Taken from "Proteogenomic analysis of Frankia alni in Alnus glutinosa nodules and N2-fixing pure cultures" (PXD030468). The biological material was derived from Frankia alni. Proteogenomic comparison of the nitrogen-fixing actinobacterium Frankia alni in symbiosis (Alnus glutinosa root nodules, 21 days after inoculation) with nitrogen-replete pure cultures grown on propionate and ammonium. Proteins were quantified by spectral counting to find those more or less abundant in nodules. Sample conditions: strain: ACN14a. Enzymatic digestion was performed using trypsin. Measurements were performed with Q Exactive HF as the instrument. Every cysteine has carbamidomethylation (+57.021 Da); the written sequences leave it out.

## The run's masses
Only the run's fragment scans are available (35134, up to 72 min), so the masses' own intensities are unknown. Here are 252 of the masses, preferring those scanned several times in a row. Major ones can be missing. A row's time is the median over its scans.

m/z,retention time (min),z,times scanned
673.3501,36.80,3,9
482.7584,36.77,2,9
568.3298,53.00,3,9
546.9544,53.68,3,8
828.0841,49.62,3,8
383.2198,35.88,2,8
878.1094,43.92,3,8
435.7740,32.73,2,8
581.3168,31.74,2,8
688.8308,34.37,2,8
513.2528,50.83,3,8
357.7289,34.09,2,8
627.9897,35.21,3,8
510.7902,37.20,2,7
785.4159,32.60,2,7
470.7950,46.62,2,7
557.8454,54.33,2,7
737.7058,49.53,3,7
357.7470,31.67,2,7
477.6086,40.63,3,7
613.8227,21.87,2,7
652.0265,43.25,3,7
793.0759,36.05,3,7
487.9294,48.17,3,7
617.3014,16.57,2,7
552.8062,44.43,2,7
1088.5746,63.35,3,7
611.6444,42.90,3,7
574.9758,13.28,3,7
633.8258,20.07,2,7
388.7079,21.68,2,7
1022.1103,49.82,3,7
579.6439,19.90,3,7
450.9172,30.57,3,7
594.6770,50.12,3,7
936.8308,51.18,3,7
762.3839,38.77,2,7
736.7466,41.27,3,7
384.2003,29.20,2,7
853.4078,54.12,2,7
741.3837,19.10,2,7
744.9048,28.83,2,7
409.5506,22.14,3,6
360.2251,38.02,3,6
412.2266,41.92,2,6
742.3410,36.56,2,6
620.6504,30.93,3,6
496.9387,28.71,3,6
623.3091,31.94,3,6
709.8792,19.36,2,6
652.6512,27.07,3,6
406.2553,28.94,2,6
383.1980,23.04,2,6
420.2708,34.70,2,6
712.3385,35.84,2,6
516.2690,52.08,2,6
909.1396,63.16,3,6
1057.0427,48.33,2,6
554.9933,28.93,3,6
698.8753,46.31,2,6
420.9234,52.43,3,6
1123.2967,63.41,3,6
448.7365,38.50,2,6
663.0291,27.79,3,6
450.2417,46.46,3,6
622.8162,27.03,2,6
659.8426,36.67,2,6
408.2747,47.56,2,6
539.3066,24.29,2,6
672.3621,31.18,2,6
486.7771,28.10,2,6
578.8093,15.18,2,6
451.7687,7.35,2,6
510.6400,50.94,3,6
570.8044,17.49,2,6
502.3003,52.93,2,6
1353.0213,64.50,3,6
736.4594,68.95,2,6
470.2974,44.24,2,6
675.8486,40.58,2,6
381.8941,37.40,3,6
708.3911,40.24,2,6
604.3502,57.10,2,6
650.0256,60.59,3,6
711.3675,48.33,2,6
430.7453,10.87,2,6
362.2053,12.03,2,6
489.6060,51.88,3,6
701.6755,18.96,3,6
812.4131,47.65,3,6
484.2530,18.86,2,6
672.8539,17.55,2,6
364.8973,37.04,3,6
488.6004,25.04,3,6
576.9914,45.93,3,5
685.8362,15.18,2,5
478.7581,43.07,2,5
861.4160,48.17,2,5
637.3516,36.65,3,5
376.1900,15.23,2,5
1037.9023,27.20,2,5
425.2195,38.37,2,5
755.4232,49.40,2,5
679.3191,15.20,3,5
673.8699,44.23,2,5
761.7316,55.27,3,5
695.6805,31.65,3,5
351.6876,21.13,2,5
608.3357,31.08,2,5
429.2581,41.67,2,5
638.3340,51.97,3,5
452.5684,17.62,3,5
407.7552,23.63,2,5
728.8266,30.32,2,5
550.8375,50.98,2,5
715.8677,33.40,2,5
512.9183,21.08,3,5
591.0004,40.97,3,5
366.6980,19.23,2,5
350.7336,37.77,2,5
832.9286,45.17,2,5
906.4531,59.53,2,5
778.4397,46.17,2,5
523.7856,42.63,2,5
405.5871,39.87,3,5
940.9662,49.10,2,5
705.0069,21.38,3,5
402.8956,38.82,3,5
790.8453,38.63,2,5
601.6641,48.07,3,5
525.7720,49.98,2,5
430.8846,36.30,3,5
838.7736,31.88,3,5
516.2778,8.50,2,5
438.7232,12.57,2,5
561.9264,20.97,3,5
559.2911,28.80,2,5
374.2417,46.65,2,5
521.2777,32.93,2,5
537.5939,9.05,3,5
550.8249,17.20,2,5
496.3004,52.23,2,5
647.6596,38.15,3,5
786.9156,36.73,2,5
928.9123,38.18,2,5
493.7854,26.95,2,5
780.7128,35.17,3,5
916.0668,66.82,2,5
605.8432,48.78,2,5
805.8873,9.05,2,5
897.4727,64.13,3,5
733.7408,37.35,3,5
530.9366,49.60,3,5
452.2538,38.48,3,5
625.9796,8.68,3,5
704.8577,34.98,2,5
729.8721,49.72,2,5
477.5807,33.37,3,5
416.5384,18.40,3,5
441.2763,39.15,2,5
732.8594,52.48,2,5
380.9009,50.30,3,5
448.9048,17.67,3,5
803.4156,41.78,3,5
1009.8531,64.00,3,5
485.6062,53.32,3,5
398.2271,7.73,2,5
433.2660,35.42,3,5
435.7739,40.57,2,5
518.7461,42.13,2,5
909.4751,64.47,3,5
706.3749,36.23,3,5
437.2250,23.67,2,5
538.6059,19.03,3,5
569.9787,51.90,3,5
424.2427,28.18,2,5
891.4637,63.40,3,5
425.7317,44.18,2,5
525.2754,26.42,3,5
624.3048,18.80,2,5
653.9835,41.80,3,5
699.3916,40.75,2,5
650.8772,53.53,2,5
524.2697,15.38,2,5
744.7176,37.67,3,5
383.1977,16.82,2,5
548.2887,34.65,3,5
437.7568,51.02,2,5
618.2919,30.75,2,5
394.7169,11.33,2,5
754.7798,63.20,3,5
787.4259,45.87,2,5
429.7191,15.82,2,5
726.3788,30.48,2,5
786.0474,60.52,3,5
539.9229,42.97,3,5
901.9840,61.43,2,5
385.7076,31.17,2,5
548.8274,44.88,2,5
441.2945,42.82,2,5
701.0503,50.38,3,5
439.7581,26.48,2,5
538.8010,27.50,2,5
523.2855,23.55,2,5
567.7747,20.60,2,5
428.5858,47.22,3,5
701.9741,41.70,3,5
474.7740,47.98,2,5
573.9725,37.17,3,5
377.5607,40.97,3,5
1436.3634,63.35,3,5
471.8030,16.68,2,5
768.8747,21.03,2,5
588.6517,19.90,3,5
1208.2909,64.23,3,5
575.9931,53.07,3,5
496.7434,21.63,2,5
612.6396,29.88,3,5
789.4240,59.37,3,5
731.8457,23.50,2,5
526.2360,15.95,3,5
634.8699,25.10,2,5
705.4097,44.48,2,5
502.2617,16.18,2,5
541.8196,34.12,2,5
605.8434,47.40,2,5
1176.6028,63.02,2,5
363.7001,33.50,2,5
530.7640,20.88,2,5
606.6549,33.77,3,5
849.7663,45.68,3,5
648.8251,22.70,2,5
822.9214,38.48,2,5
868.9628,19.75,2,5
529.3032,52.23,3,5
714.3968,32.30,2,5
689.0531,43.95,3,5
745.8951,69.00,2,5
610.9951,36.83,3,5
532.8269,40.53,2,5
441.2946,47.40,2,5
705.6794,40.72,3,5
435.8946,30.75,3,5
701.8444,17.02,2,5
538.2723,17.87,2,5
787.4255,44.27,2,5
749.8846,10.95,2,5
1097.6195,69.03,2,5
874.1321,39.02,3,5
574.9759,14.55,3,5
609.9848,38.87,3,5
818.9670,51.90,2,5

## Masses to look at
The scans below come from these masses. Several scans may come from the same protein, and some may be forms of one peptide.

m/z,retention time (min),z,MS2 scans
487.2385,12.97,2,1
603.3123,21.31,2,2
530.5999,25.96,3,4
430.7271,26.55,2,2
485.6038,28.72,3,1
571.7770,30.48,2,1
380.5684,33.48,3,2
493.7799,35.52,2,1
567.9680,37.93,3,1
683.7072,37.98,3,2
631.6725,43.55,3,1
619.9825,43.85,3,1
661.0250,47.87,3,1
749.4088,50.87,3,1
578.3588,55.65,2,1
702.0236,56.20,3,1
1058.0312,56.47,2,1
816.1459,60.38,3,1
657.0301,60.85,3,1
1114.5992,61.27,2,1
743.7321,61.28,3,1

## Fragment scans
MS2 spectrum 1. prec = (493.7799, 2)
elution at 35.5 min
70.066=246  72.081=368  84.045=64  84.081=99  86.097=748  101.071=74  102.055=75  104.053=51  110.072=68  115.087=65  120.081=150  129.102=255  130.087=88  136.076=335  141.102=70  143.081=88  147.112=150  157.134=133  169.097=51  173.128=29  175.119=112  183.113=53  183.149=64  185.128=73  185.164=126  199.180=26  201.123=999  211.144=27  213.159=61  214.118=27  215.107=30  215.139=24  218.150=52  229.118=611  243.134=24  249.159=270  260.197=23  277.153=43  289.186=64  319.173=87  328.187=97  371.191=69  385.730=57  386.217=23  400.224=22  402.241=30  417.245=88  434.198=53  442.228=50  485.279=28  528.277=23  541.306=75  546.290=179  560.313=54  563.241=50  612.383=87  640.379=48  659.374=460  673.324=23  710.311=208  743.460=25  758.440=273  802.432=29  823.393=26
Top candidate: DLVLEQAAK
Chance of being right: 99%
Protein: Multifunctional fusion protein (glyQS, Q0RP65)
Marked peaks: {"V immonium": 72.081, "E-H2O immonium": 84.045, "K-NH3 immonium": 84.081, "L/I immonium": 86.097, "Q immonium": 101.071, "E immonium": 102.055, "int. AA-CO": 115.087, "y1-H2O": 129.102, "y1-NH3": 130.087, "int. AA": 143.081, "y1": 147.112, "int. LV-CO": 185.164, "a2": 201.123, "int. LV": 213.159, "int. LE-CO": 215.139, "y2": 218.150, "b2": 229.118, "int. LE": 243.134, "y3": 289.186, "b3": 328.187, "int. LEQ": 371.191, "y4": 417.245, "int. LEQA": 442.228, "y5-H2O": 528.277, "y5": 546.290, "y6": 659.374, "y7": 758.440}

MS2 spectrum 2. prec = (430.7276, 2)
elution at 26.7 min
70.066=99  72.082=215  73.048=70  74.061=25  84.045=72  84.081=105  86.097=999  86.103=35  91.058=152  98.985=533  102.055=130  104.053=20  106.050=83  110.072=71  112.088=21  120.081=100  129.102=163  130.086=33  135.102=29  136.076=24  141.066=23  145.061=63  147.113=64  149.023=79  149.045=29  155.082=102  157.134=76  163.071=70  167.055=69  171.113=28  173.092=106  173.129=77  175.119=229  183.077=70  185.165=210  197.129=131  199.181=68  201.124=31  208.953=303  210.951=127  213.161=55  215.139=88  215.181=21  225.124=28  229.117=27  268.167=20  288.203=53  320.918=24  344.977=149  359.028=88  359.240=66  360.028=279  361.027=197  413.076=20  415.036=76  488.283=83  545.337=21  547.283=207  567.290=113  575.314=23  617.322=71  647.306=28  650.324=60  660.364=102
Top candidate: no reliable match

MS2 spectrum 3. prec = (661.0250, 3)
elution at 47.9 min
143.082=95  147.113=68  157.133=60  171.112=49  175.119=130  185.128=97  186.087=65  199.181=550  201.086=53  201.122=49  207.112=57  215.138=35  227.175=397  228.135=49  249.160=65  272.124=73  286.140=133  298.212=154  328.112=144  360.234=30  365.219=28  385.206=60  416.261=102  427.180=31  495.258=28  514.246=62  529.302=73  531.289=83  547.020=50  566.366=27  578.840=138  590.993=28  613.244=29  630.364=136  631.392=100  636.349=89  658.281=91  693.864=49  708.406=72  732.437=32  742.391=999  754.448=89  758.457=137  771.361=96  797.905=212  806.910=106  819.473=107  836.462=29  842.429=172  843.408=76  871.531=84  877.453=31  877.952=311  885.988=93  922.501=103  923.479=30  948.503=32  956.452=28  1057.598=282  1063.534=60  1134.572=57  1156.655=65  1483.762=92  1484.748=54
Top candidate: LLAAEPDDVGELKVDVAAR
Chance of being right: 99%
Protein: THIF-type NAD/FAD binding fold domain-containing protein (FRAAL4991, Q0RFV8)
Marked peaks: {"int. AA": 143.082, "int. LA-CO": 157.133, "int. VA": 171.112, "y1": 175.119, "int. LA": 185.128, "a2": 199.181, "int. AE": 201.086, "b2": 227.175, "int. AAE": 272.124, "int. VGE": 286.140, "b3": 298.212, "int. PDD": 328.112, "int. LAAE": 385.206, "y4": 416.261, "int. PDDV": 427.180, "y10++": 529.302, "y5": 531.289, "y11++": 578.840, "int. PDDVGE": 613.244, "y12++": 636.349, "y13++": 693.864, "y14++": 742.391, "y7": 758.457, "y15-H2O++": 797.905, "y15++": 806.910, "y16++": 842.429, "y8": 871.531, "y17++": 877.952, "y10": 1057.598, "y11": 1156.655, "y14": 1483.762}

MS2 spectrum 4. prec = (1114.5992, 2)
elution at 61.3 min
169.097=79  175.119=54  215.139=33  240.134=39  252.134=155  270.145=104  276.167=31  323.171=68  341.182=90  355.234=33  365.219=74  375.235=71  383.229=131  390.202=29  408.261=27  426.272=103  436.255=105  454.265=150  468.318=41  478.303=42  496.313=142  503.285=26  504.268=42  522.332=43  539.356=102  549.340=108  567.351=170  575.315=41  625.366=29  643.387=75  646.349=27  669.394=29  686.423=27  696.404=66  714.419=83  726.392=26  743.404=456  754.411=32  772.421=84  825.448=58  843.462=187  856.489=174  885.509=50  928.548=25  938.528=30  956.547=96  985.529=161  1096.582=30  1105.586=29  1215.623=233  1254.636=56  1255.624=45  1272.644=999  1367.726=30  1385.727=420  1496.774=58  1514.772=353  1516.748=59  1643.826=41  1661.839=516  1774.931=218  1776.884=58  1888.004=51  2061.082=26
Top candidate: APATLLFEIGTEELPAAEVTR
Chance of being right: 99%
Protein: Multifunctional fusion protein (glyQS, Q0RP65)
Marked peaks: {"b2": 169.097, "y1": 175.119, "int. TL": 215.139, "b3": 240.134, "int. PAT-H2O": 252.134, "int. PAT": 270.145, "y2": 276.167, "b4-H2O": 323.171, "b4": 341.182, "y3": 375.235, "int. PATL": 383.229, "int. LFE": 390.202, "a5": 426.272, "b5-H2O": 436.255, "b5": 454.265, "int. PATLL": 496.313, "int. LLFE": 503.285, "a6": 539.356, "b6-H2O": 549.340, "b6": 567.351, "y5": 575.315, "y6": 646.349, "a7": 686.423, "b7-H2O": 696.404, "b7": 714.419, "y7": 743.404, "b8-H2O": 825.448, "b8": 843.462, "y8": 856.489, "a9": 928.548, "b9-H2O": 938.528, "b9": 956.547, "y9": 985.529, "prec-H2O++": 1105.586, "y11": 1215.623, "y12-H2O": 1254.636, "y12-NH3": 1255.624, "y12": 1272.644, "y13-H2O": 1367.726, "y13": 1385.727, "y14": 1514.772, "y15-H2O": 1643.826, "y15": 1661.839, "y16": 1774.931, "y17": 1888.004}

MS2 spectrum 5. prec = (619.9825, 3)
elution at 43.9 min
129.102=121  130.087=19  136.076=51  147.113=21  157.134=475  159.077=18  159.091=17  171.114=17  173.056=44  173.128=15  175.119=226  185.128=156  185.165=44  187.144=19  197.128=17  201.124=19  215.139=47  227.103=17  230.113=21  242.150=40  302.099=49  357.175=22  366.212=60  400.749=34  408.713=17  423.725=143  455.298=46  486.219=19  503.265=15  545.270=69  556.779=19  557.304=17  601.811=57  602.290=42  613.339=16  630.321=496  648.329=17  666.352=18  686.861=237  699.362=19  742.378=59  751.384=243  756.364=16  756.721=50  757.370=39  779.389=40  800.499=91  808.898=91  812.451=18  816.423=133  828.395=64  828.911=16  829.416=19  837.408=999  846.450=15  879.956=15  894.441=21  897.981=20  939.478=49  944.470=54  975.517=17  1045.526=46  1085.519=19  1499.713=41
Top candidate: ALGDEIGLGADDRATLDR
Chance of being right: 99%
Protein: Multifunctional fusion protein (glyQS, Q0RP65)
Marked peaks: {"a2": 157.134, "int. LG": 171.114, "int. GD": 173.056, "y1": 175.119, "b2": 185.128, "int. TL-CO": 187.144, "int. TL-H2O": 197.128, "int. TL": 215.139, "b3": 242.150, "int. GDE": 302.099, "b4": 357.175, "y6++": 366.212, "y7++": 423.725, "b5": 486.219, "y10++": 545.270, "y5-H2O": 557.304, "y11++": 601.811, "y12++": 630.321, "y13++": 686.861, "y14-H2O++": 742.378, "y14++": 751.384, "y15++": 808.898, "y7-NH3": 829.416, "y16++": 837.408, "y7": 846.450}

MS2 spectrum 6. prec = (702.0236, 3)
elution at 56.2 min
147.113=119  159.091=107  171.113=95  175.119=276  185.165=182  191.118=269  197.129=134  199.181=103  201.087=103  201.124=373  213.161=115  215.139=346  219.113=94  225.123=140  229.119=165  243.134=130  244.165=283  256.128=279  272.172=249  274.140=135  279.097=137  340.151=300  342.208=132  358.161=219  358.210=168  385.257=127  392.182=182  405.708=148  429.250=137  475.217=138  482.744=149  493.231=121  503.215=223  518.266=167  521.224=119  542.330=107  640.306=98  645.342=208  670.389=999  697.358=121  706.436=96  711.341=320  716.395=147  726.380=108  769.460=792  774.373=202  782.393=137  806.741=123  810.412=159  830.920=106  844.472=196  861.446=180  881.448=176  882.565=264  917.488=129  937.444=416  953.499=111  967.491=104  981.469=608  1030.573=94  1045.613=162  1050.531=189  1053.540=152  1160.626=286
Top candidate: RAGEPEAVATALYEMELPR as its M+1 isotope
Chance of being right: 99%
Protein: Multifunctional fusion protein (glyQS, Q0RP65)
Marked peaks: {"y1": 175.119, "y2": 272.172, "y3": 385.257, "b8++": 405.708, "b10-H2O++": 482.744, "int. EMEL": 503.215, "b11-H2O++": 518.266, "b6": 640.306, "y5": 645.342, "b7": 711.341, "y6": 774.373, "b8": 810.412, "b9": 881.448, "y7": 937.444, "y8": 1050.531, "b11": 1053.540}

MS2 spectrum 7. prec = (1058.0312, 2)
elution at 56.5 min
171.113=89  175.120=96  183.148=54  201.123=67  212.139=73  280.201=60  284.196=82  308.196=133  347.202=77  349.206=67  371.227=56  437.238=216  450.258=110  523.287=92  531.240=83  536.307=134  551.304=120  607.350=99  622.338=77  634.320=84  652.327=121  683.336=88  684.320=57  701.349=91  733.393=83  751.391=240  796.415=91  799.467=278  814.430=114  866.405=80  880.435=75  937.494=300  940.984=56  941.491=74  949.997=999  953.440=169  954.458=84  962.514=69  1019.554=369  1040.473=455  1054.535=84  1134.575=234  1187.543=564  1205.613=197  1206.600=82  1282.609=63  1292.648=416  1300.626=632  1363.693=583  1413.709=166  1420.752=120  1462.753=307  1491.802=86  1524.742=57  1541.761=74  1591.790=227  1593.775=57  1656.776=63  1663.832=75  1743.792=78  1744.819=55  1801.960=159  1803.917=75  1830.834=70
Top candidate: AGSPPIEVASADGYPELLATR as its M+1 isotope
Chance of being right: 90%
Protein: Multifunctional fusion protein (glyQS, Q0RP65)
Marked peaks: {"int. VA": 171.113, "y1": 175.120, "int. PPI": 308.196, "y3": 347.202, "int. PPIE": 437.238, "b6": 523.287, "int. PPIEV": 536.307, "b7-H2O": 634.320, "b7": 652.327, "b8-H2O": 733.393, "b8": 751.391, "y15++": 796.415, "y7": 799.467, "y18-H2O++": 940.984, "y18-NH3++": 941.491, "y18++": 949.997, "y8": 962.514, "y9": 1019.554, "y10": 1134.575, "y11": 1205.613, "y12": 1292.648, "y13": 1363.693, "y14": 1462.753, "y15": 1591.790, "y17": 1801.960}

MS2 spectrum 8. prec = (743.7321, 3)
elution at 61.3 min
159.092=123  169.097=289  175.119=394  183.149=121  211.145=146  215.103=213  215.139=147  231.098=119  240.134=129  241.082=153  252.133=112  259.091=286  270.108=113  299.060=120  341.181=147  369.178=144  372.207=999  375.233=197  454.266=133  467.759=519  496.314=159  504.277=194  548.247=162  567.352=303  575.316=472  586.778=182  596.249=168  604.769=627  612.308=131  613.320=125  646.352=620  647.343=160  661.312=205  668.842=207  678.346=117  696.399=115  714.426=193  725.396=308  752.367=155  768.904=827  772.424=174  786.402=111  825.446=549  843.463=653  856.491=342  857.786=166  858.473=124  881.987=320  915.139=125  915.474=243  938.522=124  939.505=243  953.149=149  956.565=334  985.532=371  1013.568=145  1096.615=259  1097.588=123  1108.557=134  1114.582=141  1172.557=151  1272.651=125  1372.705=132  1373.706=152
Top candidate: APATLLFEIGTEELPAAEVTR as its M+1 isotope
Chance of being right: 98%
Protein: Multifunctional fusion protein (glyQS, Q0RP65)
Marked peaks: {"b2": 169.097, "y1": 175.119, "int. LP-CO": 183.149, "int. LP": 211.145, "int. TL": 215.139, "int. TE": 231.098, "b3": 240.134, "int. EE-H2O": 241.082, "int. EE": 259.091, "b4": 341.181, "int. PAAE": 369.178, "y7++": 372.207, "y3": 375.233, "b5": 454.266, "int. PATLL": 496.314, "y4": 504.277, "b6": 567.352, "y5": 575.316, "y6": 646.352, "b7": 714.426, "y7-H2O": 725.396, "b8-H2O": 825.446, "b8": 843.463, "y8": 856.491, "y9": 985.532, "b10": 1013.568, "b11-H2O": 1096.615, "y10": 1114.582, "y12": 1272.651, "b13": 1372.705, "b13 M+1": 1373.706}

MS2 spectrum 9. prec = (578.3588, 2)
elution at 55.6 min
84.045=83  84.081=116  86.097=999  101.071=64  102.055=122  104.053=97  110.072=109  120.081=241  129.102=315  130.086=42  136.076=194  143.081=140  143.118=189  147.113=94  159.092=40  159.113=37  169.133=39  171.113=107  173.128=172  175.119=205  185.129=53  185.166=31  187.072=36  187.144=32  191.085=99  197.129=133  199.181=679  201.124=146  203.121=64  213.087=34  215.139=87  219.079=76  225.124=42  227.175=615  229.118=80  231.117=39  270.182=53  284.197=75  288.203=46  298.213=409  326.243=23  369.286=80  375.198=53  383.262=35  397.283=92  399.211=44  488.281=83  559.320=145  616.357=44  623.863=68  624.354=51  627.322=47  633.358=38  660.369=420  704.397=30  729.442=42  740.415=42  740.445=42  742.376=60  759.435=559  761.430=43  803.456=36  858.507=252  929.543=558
Top candidate: LLAVVTALAER
Chance of being right: 99%
Protein: Multifunctional fusion protein (glyQS, Q0RP65)
Marked peaks: {"E-H2O immonium": 84.045, "L/I immonium": 86.097, "E immonium": 102.055, "int. AV-CO": 143.118, "int. AV": 171.113, "int. VT-CO": 173.128, "y1": 175.119, "int. LA": 185.129, "a2": 199.181, "int. VT": 201.124, "b2": 227.175, "int. AVV": 270.182, "int. LAV": 284.197, "b3": 298.213, "a4": 369.286, "y3": 375.198, "b4": 397.283, "y4": 488.281, "y5": 559.320, "y6": 660.369, "y7": 759.435, "y8": 858.507, "y9": 929.543}

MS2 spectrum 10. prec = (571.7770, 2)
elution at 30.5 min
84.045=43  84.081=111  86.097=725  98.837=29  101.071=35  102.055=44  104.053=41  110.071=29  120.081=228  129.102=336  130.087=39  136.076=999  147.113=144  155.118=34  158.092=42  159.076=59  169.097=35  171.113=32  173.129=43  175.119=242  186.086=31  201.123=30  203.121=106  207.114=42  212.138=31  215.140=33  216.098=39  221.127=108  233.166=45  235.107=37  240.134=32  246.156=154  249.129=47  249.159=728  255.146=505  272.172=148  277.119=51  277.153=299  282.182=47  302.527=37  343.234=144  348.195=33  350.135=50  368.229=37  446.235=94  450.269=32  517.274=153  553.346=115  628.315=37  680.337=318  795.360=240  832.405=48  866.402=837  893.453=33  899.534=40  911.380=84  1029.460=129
Top candidate: LYADYAAEAR
Chance of being right: 99%
Protein: Multifunctional fusion protein (glyQS, Q0RP65)
Marked peaks: {"E-H2O immonium": 84.045, "L/I immonium": 86.097, "E immonium": 102.055, "Y immonium": 136.076, "y1-NH3": 158.092, "y1": 175.119, "int. YA-CO": 207.114, "int. YA": 235.107, "y2": 246.156, "a2": 249.159, "b2": 277.153, "b3": 348.195, "int. YAD": 350.135, "y4": 446.235, "y5": 517.274, "y6": 680.337, "y7": 795.360, "y8": 866.402, "y9": 1029.460}

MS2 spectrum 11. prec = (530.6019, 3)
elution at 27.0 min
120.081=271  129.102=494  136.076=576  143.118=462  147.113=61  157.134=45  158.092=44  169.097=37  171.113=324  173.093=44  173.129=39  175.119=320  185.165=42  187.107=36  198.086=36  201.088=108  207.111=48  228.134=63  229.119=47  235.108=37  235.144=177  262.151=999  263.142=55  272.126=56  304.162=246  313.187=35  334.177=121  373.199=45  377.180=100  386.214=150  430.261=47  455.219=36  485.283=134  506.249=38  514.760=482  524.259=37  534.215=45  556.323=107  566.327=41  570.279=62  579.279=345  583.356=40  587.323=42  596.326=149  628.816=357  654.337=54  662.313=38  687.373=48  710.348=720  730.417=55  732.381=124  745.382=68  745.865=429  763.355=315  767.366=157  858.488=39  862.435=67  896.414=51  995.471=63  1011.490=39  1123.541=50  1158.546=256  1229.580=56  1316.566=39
Top candidate: VAYVEPSVRPDDSR
Chance of being right: 99%
Protein: Multifunctional fusion protein (glyQS, Q0RP65)
Marked peaks: {"Y immonium": 136.076, "a2": 143.118, "y1-NH3": 158.092, "int. SV-H2O": 169.097, "b2": 171.113, "y1": 175.119, "int. SV": 187.107, "int. AY-CO": 207.111, "int. VE": 229.119, "int. AY": 235.108, "int. YV-CO": 235.144, "y2": 262.151, "int. YV": 263.142, "b3": 334.177, "y3": 377.180, "y9-NH3++": 506.249, "y9++": 514.760, "y10-H2O++": 570.279, "y10++": 579.279, "y11++": 628.816, "y12++": 710.348, "y13++": 745.865, "y9-NH3": 1011.490}

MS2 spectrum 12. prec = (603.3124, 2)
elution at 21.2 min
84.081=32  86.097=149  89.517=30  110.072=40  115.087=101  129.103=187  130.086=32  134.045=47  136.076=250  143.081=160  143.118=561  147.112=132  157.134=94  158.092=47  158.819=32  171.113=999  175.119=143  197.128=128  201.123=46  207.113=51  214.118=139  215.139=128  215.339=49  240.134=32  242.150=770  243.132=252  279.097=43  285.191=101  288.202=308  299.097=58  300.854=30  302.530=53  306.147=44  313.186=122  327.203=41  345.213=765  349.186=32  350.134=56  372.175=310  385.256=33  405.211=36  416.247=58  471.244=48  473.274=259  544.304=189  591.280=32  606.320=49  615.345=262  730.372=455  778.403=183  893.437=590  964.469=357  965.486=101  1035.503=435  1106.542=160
Top candidate: VAAAYDAAGAPTK
Chance of being right: 99%
Protein: Multifunctional fusion protein (glyQS, Q0RP65)
Marked peaks: {"K-NH3 immonium": 84.081, "int. AA-CO": 115.087, "y1-H2O": 129.103, "y1-NH3": 130.086, "Y immonium": 136.076, "int. AA": 143.081, "a2": 143.118, "y1": 147.112, "b2": 171.113, "int. AAA": 214.118, "b3": 242.150, "int. YD": 279.097, "a4": 285.191, "b4": 313.186, "y3-H2O": 327.203, "y3": 345.213, "int. AYD": 350.134, "y4": 416.247, "y5": 473.274, "y6": 544.304, "b6": 591.280, "y7": 615.345, "y8": 730.372, "y9": 893.437, "y10": 964.469, "y11": 1035.503, "y12": 1106.542}

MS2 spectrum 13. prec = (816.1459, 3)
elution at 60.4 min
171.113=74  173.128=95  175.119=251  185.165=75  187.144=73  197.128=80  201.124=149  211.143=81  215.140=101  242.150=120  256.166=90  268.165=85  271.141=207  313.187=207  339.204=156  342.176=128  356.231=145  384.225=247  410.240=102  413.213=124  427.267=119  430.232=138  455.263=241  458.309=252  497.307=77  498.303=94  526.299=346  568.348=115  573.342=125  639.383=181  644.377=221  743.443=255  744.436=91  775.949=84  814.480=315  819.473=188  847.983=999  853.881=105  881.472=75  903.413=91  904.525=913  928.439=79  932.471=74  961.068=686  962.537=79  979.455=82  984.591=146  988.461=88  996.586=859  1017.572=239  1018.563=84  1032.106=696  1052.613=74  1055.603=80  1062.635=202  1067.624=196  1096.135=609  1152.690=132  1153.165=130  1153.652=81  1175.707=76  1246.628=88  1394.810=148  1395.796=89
Top candidate: AALGAAAILGSRPELAGLAVADVLAR
Chance of being right: 99%
Protein: Multifunctional fusion protein (glyQS, Q0RP65)
Marked peaks: {"int. LG": 171.113, "y1": 175.119, "int. ALG": 242.150, "b3": 256.166, "int. GAAA": 271.141, "b4": 313.187, "a5": 356.231, "b5": 384.225, "a6": 427.267, "b6": 455.263, "y4": 458.309, "a7": 498.303, "b7": 526.299, "y5": 573.342, "b8": 639.383, "y6": 644.377, "y7": 743.443, "y15++": 775.949, "y8": 814.480, "y16++": 819.473, "y17++": 847.983, "y18++": 904.525, "y19++": 961.068, "y10": 984.591, "y20++": 996.586, "y21++": 1032.106, "y22++": 1067.624, "y23++": 1096.135, "y14": 1394.810}

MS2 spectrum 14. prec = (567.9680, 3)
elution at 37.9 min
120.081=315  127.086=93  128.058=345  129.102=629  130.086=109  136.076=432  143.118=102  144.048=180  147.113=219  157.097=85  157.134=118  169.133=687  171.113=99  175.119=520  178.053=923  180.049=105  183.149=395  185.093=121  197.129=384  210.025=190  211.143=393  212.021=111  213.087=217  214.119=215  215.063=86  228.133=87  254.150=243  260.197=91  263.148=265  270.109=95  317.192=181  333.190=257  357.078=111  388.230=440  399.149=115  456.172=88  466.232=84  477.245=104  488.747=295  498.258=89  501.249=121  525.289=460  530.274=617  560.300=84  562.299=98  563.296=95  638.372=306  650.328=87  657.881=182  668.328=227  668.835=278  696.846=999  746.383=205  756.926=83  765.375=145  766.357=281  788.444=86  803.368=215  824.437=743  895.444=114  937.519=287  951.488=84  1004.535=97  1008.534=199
Top candidate: IPVGPDGEIGEIHAAAR
Chance of being right: 99%
Protein: THIF-type NAD/FAD binding fold domain-containing protein (FRAAL4991, Q0RFV8)
Marked peaks: {"y1": 175.119, "a2": 183.149, "b2": 211.143, "int. AAA": 214.119, "int. PVG": 254.150, "y5++": 263.148, "int. GPD": 270.109, "y3": 317.192, "y4": 388.230, "int. PDGE": 399.149, "int. PVGPD": 466.232, "y5": 525.289, "y16+++": 530.274, "y11++": 562.299, "y6": 638.372, "y13++": 668.328, "y13++ M+1": 668.835, "y14++": 696.846, "y15++": 746.383, "b8": 765.375, "y8": 824.437, "y9": 937.519}

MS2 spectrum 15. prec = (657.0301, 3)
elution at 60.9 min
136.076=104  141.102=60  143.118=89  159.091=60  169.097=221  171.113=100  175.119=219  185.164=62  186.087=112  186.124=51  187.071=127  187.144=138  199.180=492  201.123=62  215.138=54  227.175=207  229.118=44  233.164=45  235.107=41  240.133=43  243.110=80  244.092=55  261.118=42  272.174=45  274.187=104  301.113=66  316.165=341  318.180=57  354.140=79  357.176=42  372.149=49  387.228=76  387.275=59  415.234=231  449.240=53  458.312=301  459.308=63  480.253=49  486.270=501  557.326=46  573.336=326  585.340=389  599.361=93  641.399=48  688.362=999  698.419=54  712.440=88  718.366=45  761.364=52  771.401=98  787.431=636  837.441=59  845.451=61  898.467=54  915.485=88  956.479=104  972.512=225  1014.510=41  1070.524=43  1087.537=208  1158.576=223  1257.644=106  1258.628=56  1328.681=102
Top candidate: LLPAFVAVADGQVDDALVR
Chance of being right: 99%
Protein: Multifunctional fusion protein (glyQS, Q0RP65)
Marked peaks: {"int. PA-CO": 141.102, "int. VA-CO": 143.118, "int. PA": 169.097, "int. VA": 171.113, "y1": 175.119, "int. GQ": 186.087, "int. AD": 187.071, "a2": 199.180, "b2": 227.175, "int. ADG": 244.092, "y2": 274.187, "int. DGQ": 301.113, "int. PAF": 316.165, "int. AFV": 318.180, "int. AVAD": 357.176, "int. ADGQ": 372.149, "y3": 387.275, "int. PAFV": 415.234, "y8-H2O++": 449.240, "y4": 458.312, "int. PAFVA": 486.270, "y5": 573.336, "int. PAFVAV": 585.340, "b6": 641.399, "y6": 688.362, "b7": 712.440, "y7": 787.431, "y8-NH3": 898.467, "y8": 915.485, "y9": 972.512, "y10": 1087.537, "y11": 1158.576, "y12": 1257.644, "y13": 1328.681}

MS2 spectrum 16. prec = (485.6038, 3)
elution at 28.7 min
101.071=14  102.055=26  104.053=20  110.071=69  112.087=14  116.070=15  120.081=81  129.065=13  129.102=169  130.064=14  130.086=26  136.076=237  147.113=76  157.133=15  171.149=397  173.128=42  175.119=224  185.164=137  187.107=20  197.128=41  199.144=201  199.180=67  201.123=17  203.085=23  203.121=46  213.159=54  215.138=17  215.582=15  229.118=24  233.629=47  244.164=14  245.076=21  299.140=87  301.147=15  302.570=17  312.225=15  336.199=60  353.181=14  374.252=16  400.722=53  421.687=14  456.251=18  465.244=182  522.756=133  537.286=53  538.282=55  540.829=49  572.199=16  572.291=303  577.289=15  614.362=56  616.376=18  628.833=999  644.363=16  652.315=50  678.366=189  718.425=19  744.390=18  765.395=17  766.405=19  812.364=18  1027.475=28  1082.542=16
Top candidate: VVLVDEEGRSPVR
Chance of being right: 99%
Protein: NAD(+) diphosphatase (FRAAL0398, Q0RTM5)
Marked peaks: {"E immonium": 102.055, "R-NH3 immonium": 112.087, "a2": 171.149, "y1": 175.119, "int. VL-CO": 185.164, "int. PV": 197.128, "b2": 199.144, "int. VL": 213.159, "int. DE": 245.076, "b3": 312.225, "y6++": 336.199, "y7++": 400.722, "y8++": 465.244, "y9++": 522.756, "y10++": 572.291, "y11++": 628.833, "y12++": 678.366, "b7-H2O": 766.405, "y9-NH3": 1027.475}

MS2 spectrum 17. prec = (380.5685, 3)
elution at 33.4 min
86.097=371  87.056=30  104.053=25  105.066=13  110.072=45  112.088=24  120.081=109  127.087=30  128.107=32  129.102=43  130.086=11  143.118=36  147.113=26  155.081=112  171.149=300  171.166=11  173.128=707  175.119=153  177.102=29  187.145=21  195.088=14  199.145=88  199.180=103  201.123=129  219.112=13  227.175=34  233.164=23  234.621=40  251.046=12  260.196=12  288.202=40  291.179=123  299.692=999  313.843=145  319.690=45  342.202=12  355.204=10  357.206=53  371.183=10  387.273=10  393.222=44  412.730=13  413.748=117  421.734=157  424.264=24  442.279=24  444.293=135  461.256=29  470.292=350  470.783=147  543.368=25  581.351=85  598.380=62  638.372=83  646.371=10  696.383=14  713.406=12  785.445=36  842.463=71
Top candidate: SILLDPAVRR
Chance of being right: 98%
Protein: Multifunctional fusion protein (glyQS, Q0RP65)
Marked peaks: {"L/I immonium": 86.097, "R-NH3 immonium": 112.088, "a2": 173.128, "y1": 175.119, "int. IL-CO": 199.180, "b2": 201.123, "int. IL": 227.175, "y5-NH3++": 291.179, "y5++": 299.692, "int. LLD": 342.202, "y6++": 357.206, "y7++": 413.748, "int. PAVR": 424.264, "y8++": 470.292, "y5-NH3": 581.351, "y5": 598.380, "y6-NH3": 696.383, "y6": 713.406}

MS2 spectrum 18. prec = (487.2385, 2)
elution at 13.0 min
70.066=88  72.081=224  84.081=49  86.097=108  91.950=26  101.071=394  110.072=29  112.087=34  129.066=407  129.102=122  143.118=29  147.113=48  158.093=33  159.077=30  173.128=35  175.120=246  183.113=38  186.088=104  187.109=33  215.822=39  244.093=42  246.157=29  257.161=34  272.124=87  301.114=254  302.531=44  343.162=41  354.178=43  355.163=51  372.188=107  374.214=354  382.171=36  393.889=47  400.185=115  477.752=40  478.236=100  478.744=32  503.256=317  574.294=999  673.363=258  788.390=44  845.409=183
Top candidate: GAGDVAEGAAR
Chance of being right: 99%
Protein: THIF-type NAD/FAD binding fold domain-containing protein (FRAAL4991, Q0RFV8)
Marked peaks: {"V immonium": 72.081, "a2": 101.071, "R-NH3 immonium": 112.087, "b2": 129.066, "a3": 158.093, "y1": 175.120, "b3": 186.088, "int. AGD": 244.093, "y2": 246.157, "int. GDV": 272.124, "b4": 301.114, "int. AGDV": 343.162, "a5": 372.188, "y4": 374.214, "b5-H2O": 382.171, "b5": 400.185, "prec-H2O++": 478.236, "y5": 503.256, "y6": 574.294, "y7": 673.363, "y8": 788.390, "y9": 845.409}

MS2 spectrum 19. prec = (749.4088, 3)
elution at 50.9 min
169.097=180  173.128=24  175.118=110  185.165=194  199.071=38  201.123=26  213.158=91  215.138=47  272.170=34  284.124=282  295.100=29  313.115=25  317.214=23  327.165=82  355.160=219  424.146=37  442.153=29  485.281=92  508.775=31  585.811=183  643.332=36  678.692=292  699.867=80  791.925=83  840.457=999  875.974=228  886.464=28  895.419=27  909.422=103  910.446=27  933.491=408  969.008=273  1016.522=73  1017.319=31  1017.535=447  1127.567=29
Top candidate: IVPADAPAILDGERLTEPAAAR
Chance of being right: 99%
Protein: Multifunctional fusion protein (glyQS, Q0RP65)
Marked peaks: {"int. PA": 169.097, "y1": 175.118, "a2": 185.165, "b2": 213.158, "int. LT": 215.138, "int. PAD": 284.124, "int. PADA": 355.160, "y5": 485.281, "y11++": 585.811, "y12++": 643.332, "y20+++": 678.692, "y13++": 699.867, "y15++": 791.925, "y16++": 840.457, "y17++": 875.974, "y18++": 933.491, "y19++": 969.008, "y20++": 1017.535}

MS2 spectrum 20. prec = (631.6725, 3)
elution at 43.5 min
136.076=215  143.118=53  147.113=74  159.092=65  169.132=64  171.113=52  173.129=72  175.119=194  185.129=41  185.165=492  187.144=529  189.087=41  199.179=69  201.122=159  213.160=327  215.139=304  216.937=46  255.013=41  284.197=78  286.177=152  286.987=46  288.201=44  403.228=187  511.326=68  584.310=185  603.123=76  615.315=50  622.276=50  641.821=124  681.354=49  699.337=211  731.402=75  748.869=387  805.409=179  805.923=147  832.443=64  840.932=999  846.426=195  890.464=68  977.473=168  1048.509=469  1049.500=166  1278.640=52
Top candidate: IVAIVDDVAPREPDVER
Chance of being right: 99%
Protein: Multifunctional fusion protein (glyQS, Q0RP65)
Marked peaks: {"int. VA-CO": 143.118, "int. VA": 171.113, "y1": 175.119, "int. AI": 185.129, "a2": 185.165, "b2": 213.160, "b3": 284.197, "y3": 403.228, "y10++": 584.310, "y5": 615.315, "y11++": 641.821, "y12++": 699.337, "y13++": 748.869, "y14++": 805.409, "y15++": 840.932, "y16++": 890.464}

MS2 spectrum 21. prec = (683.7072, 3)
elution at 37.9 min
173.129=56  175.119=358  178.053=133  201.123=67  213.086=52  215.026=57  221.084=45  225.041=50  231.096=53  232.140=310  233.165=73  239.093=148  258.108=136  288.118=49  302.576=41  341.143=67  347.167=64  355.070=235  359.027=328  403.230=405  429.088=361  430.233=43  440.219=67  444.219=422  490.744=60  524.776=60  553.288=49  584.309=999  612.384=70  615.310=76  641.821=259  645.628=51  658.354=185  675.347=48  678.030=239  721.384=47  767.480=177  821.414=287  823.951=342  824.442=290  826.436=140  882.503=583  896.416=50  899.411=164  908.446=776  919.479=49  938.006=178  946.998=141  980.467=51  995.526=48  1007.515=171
Relative to scan 20, this peptide measures about 156.10 Da heavier. Shared peaks include scan 20's y1, y3, y5, y10++ and y11++.
Top candidate: RIVAIVDDVAPREPDVER
Chance of being right: 90%
Protein: Multifunctional fusion protein (glyQS, Q0RP65)
Marked peaks: {"y1": 175.119, "int. PD": 213.086, "y3": 403.230, "y8-NH3++": 490.744, "y10++": 584.309, "y5": 615.310, "y11++": 641.821, "prec-NH3+++": 678.030, "b7": 767.480, "b15++": 823.951, "b8": 882.503, "b17++": 938.006, "y17++": 946.998, "y8-NH3": 980.467}

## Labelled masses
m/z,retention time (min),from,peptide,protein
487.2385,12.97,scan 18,GAGDVAEGAAR,THIF-type NAD/FAD binding fold domain-containing protein (Q0RFV8)
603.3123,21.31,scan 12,VAAAYDAAGAPTK,glyQS
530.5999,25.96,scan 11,VAYVEPSVRPDDSR,glyQS
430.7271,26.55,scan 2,unlabelled,-
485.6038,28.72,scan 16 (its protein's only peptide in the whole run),VVLVDEEGRSPVR,NAD(+) diphosphatase (Q0RTM5) (rests on one peptide)
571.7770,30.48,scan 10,LYADYAAEAR,glyQS
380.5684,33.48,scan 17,SILLDPAVRR,glyQS
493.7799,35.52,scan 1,DLVLEQAAK,glyQS
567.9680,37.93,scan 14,IPVGPDGEIGEIHAAAR,THIF-type NAD/FAD binding fold domain-containing protein (Q0RFV8)
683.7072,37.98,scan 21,RIVAIVDDVAPREPDVER,glyQS
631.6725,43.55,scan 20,IVAIVDDVAPREPDVER,glyQS
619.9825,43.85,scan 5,ALGDEIGLGADDRATLDR,glyQS
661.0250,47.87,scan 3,LLAAEPDDVGELKVDVAAR,THIF-type NAD/FAD binding fold domain-containing protein (Q0RFV8)
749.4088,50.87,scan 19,IVPADAPAILDGERLTEPAAAR,glyQS
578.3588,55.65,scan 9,LLAVVTALAER,glyQS
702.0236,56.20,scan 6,RAGEPEAVATALYEMELPR as its M+1 isotope,glyQS
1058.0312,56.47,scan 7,AGSPPIEVASADGYPELLATR as its M+1 isotope,glyQS
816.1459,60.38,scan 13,AALGAAAILGSRPELAGLAVADVLAR,glyQS
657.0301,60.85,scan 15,LLPAFVAVADGQVDDALVR,glyQS
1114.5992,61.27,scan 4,APATLLFEIGTEELPAAEVTR,glyQS
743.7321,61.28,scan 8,APATLLFEIGTEELPAAEVTR as its M+1 isotope,glyQS

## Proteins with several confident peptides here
- Scans 1, 4, 5, 6, 7, 8, 9, 10, 11, 12, 13, 15, 17, 19, 20 and 21: 15 peptides of Multifunctional fusion protein (glyQS, Q0RP65). These scans cover residues 51-64, 213-222, 307-327, 358-375, 382-394, 497-536, 603-621, 679-696, 727-745, 791-816 and 933-965 of its 1069 residues.
- Scans 3, 14 and 18: 3 peptides of THIF-type NAD/FAD binding fold domain-containing protein (FRAAL4991, Q0RFV8). These scans cover residues 242-260, 324-340 and 448-458 of its 471 residues.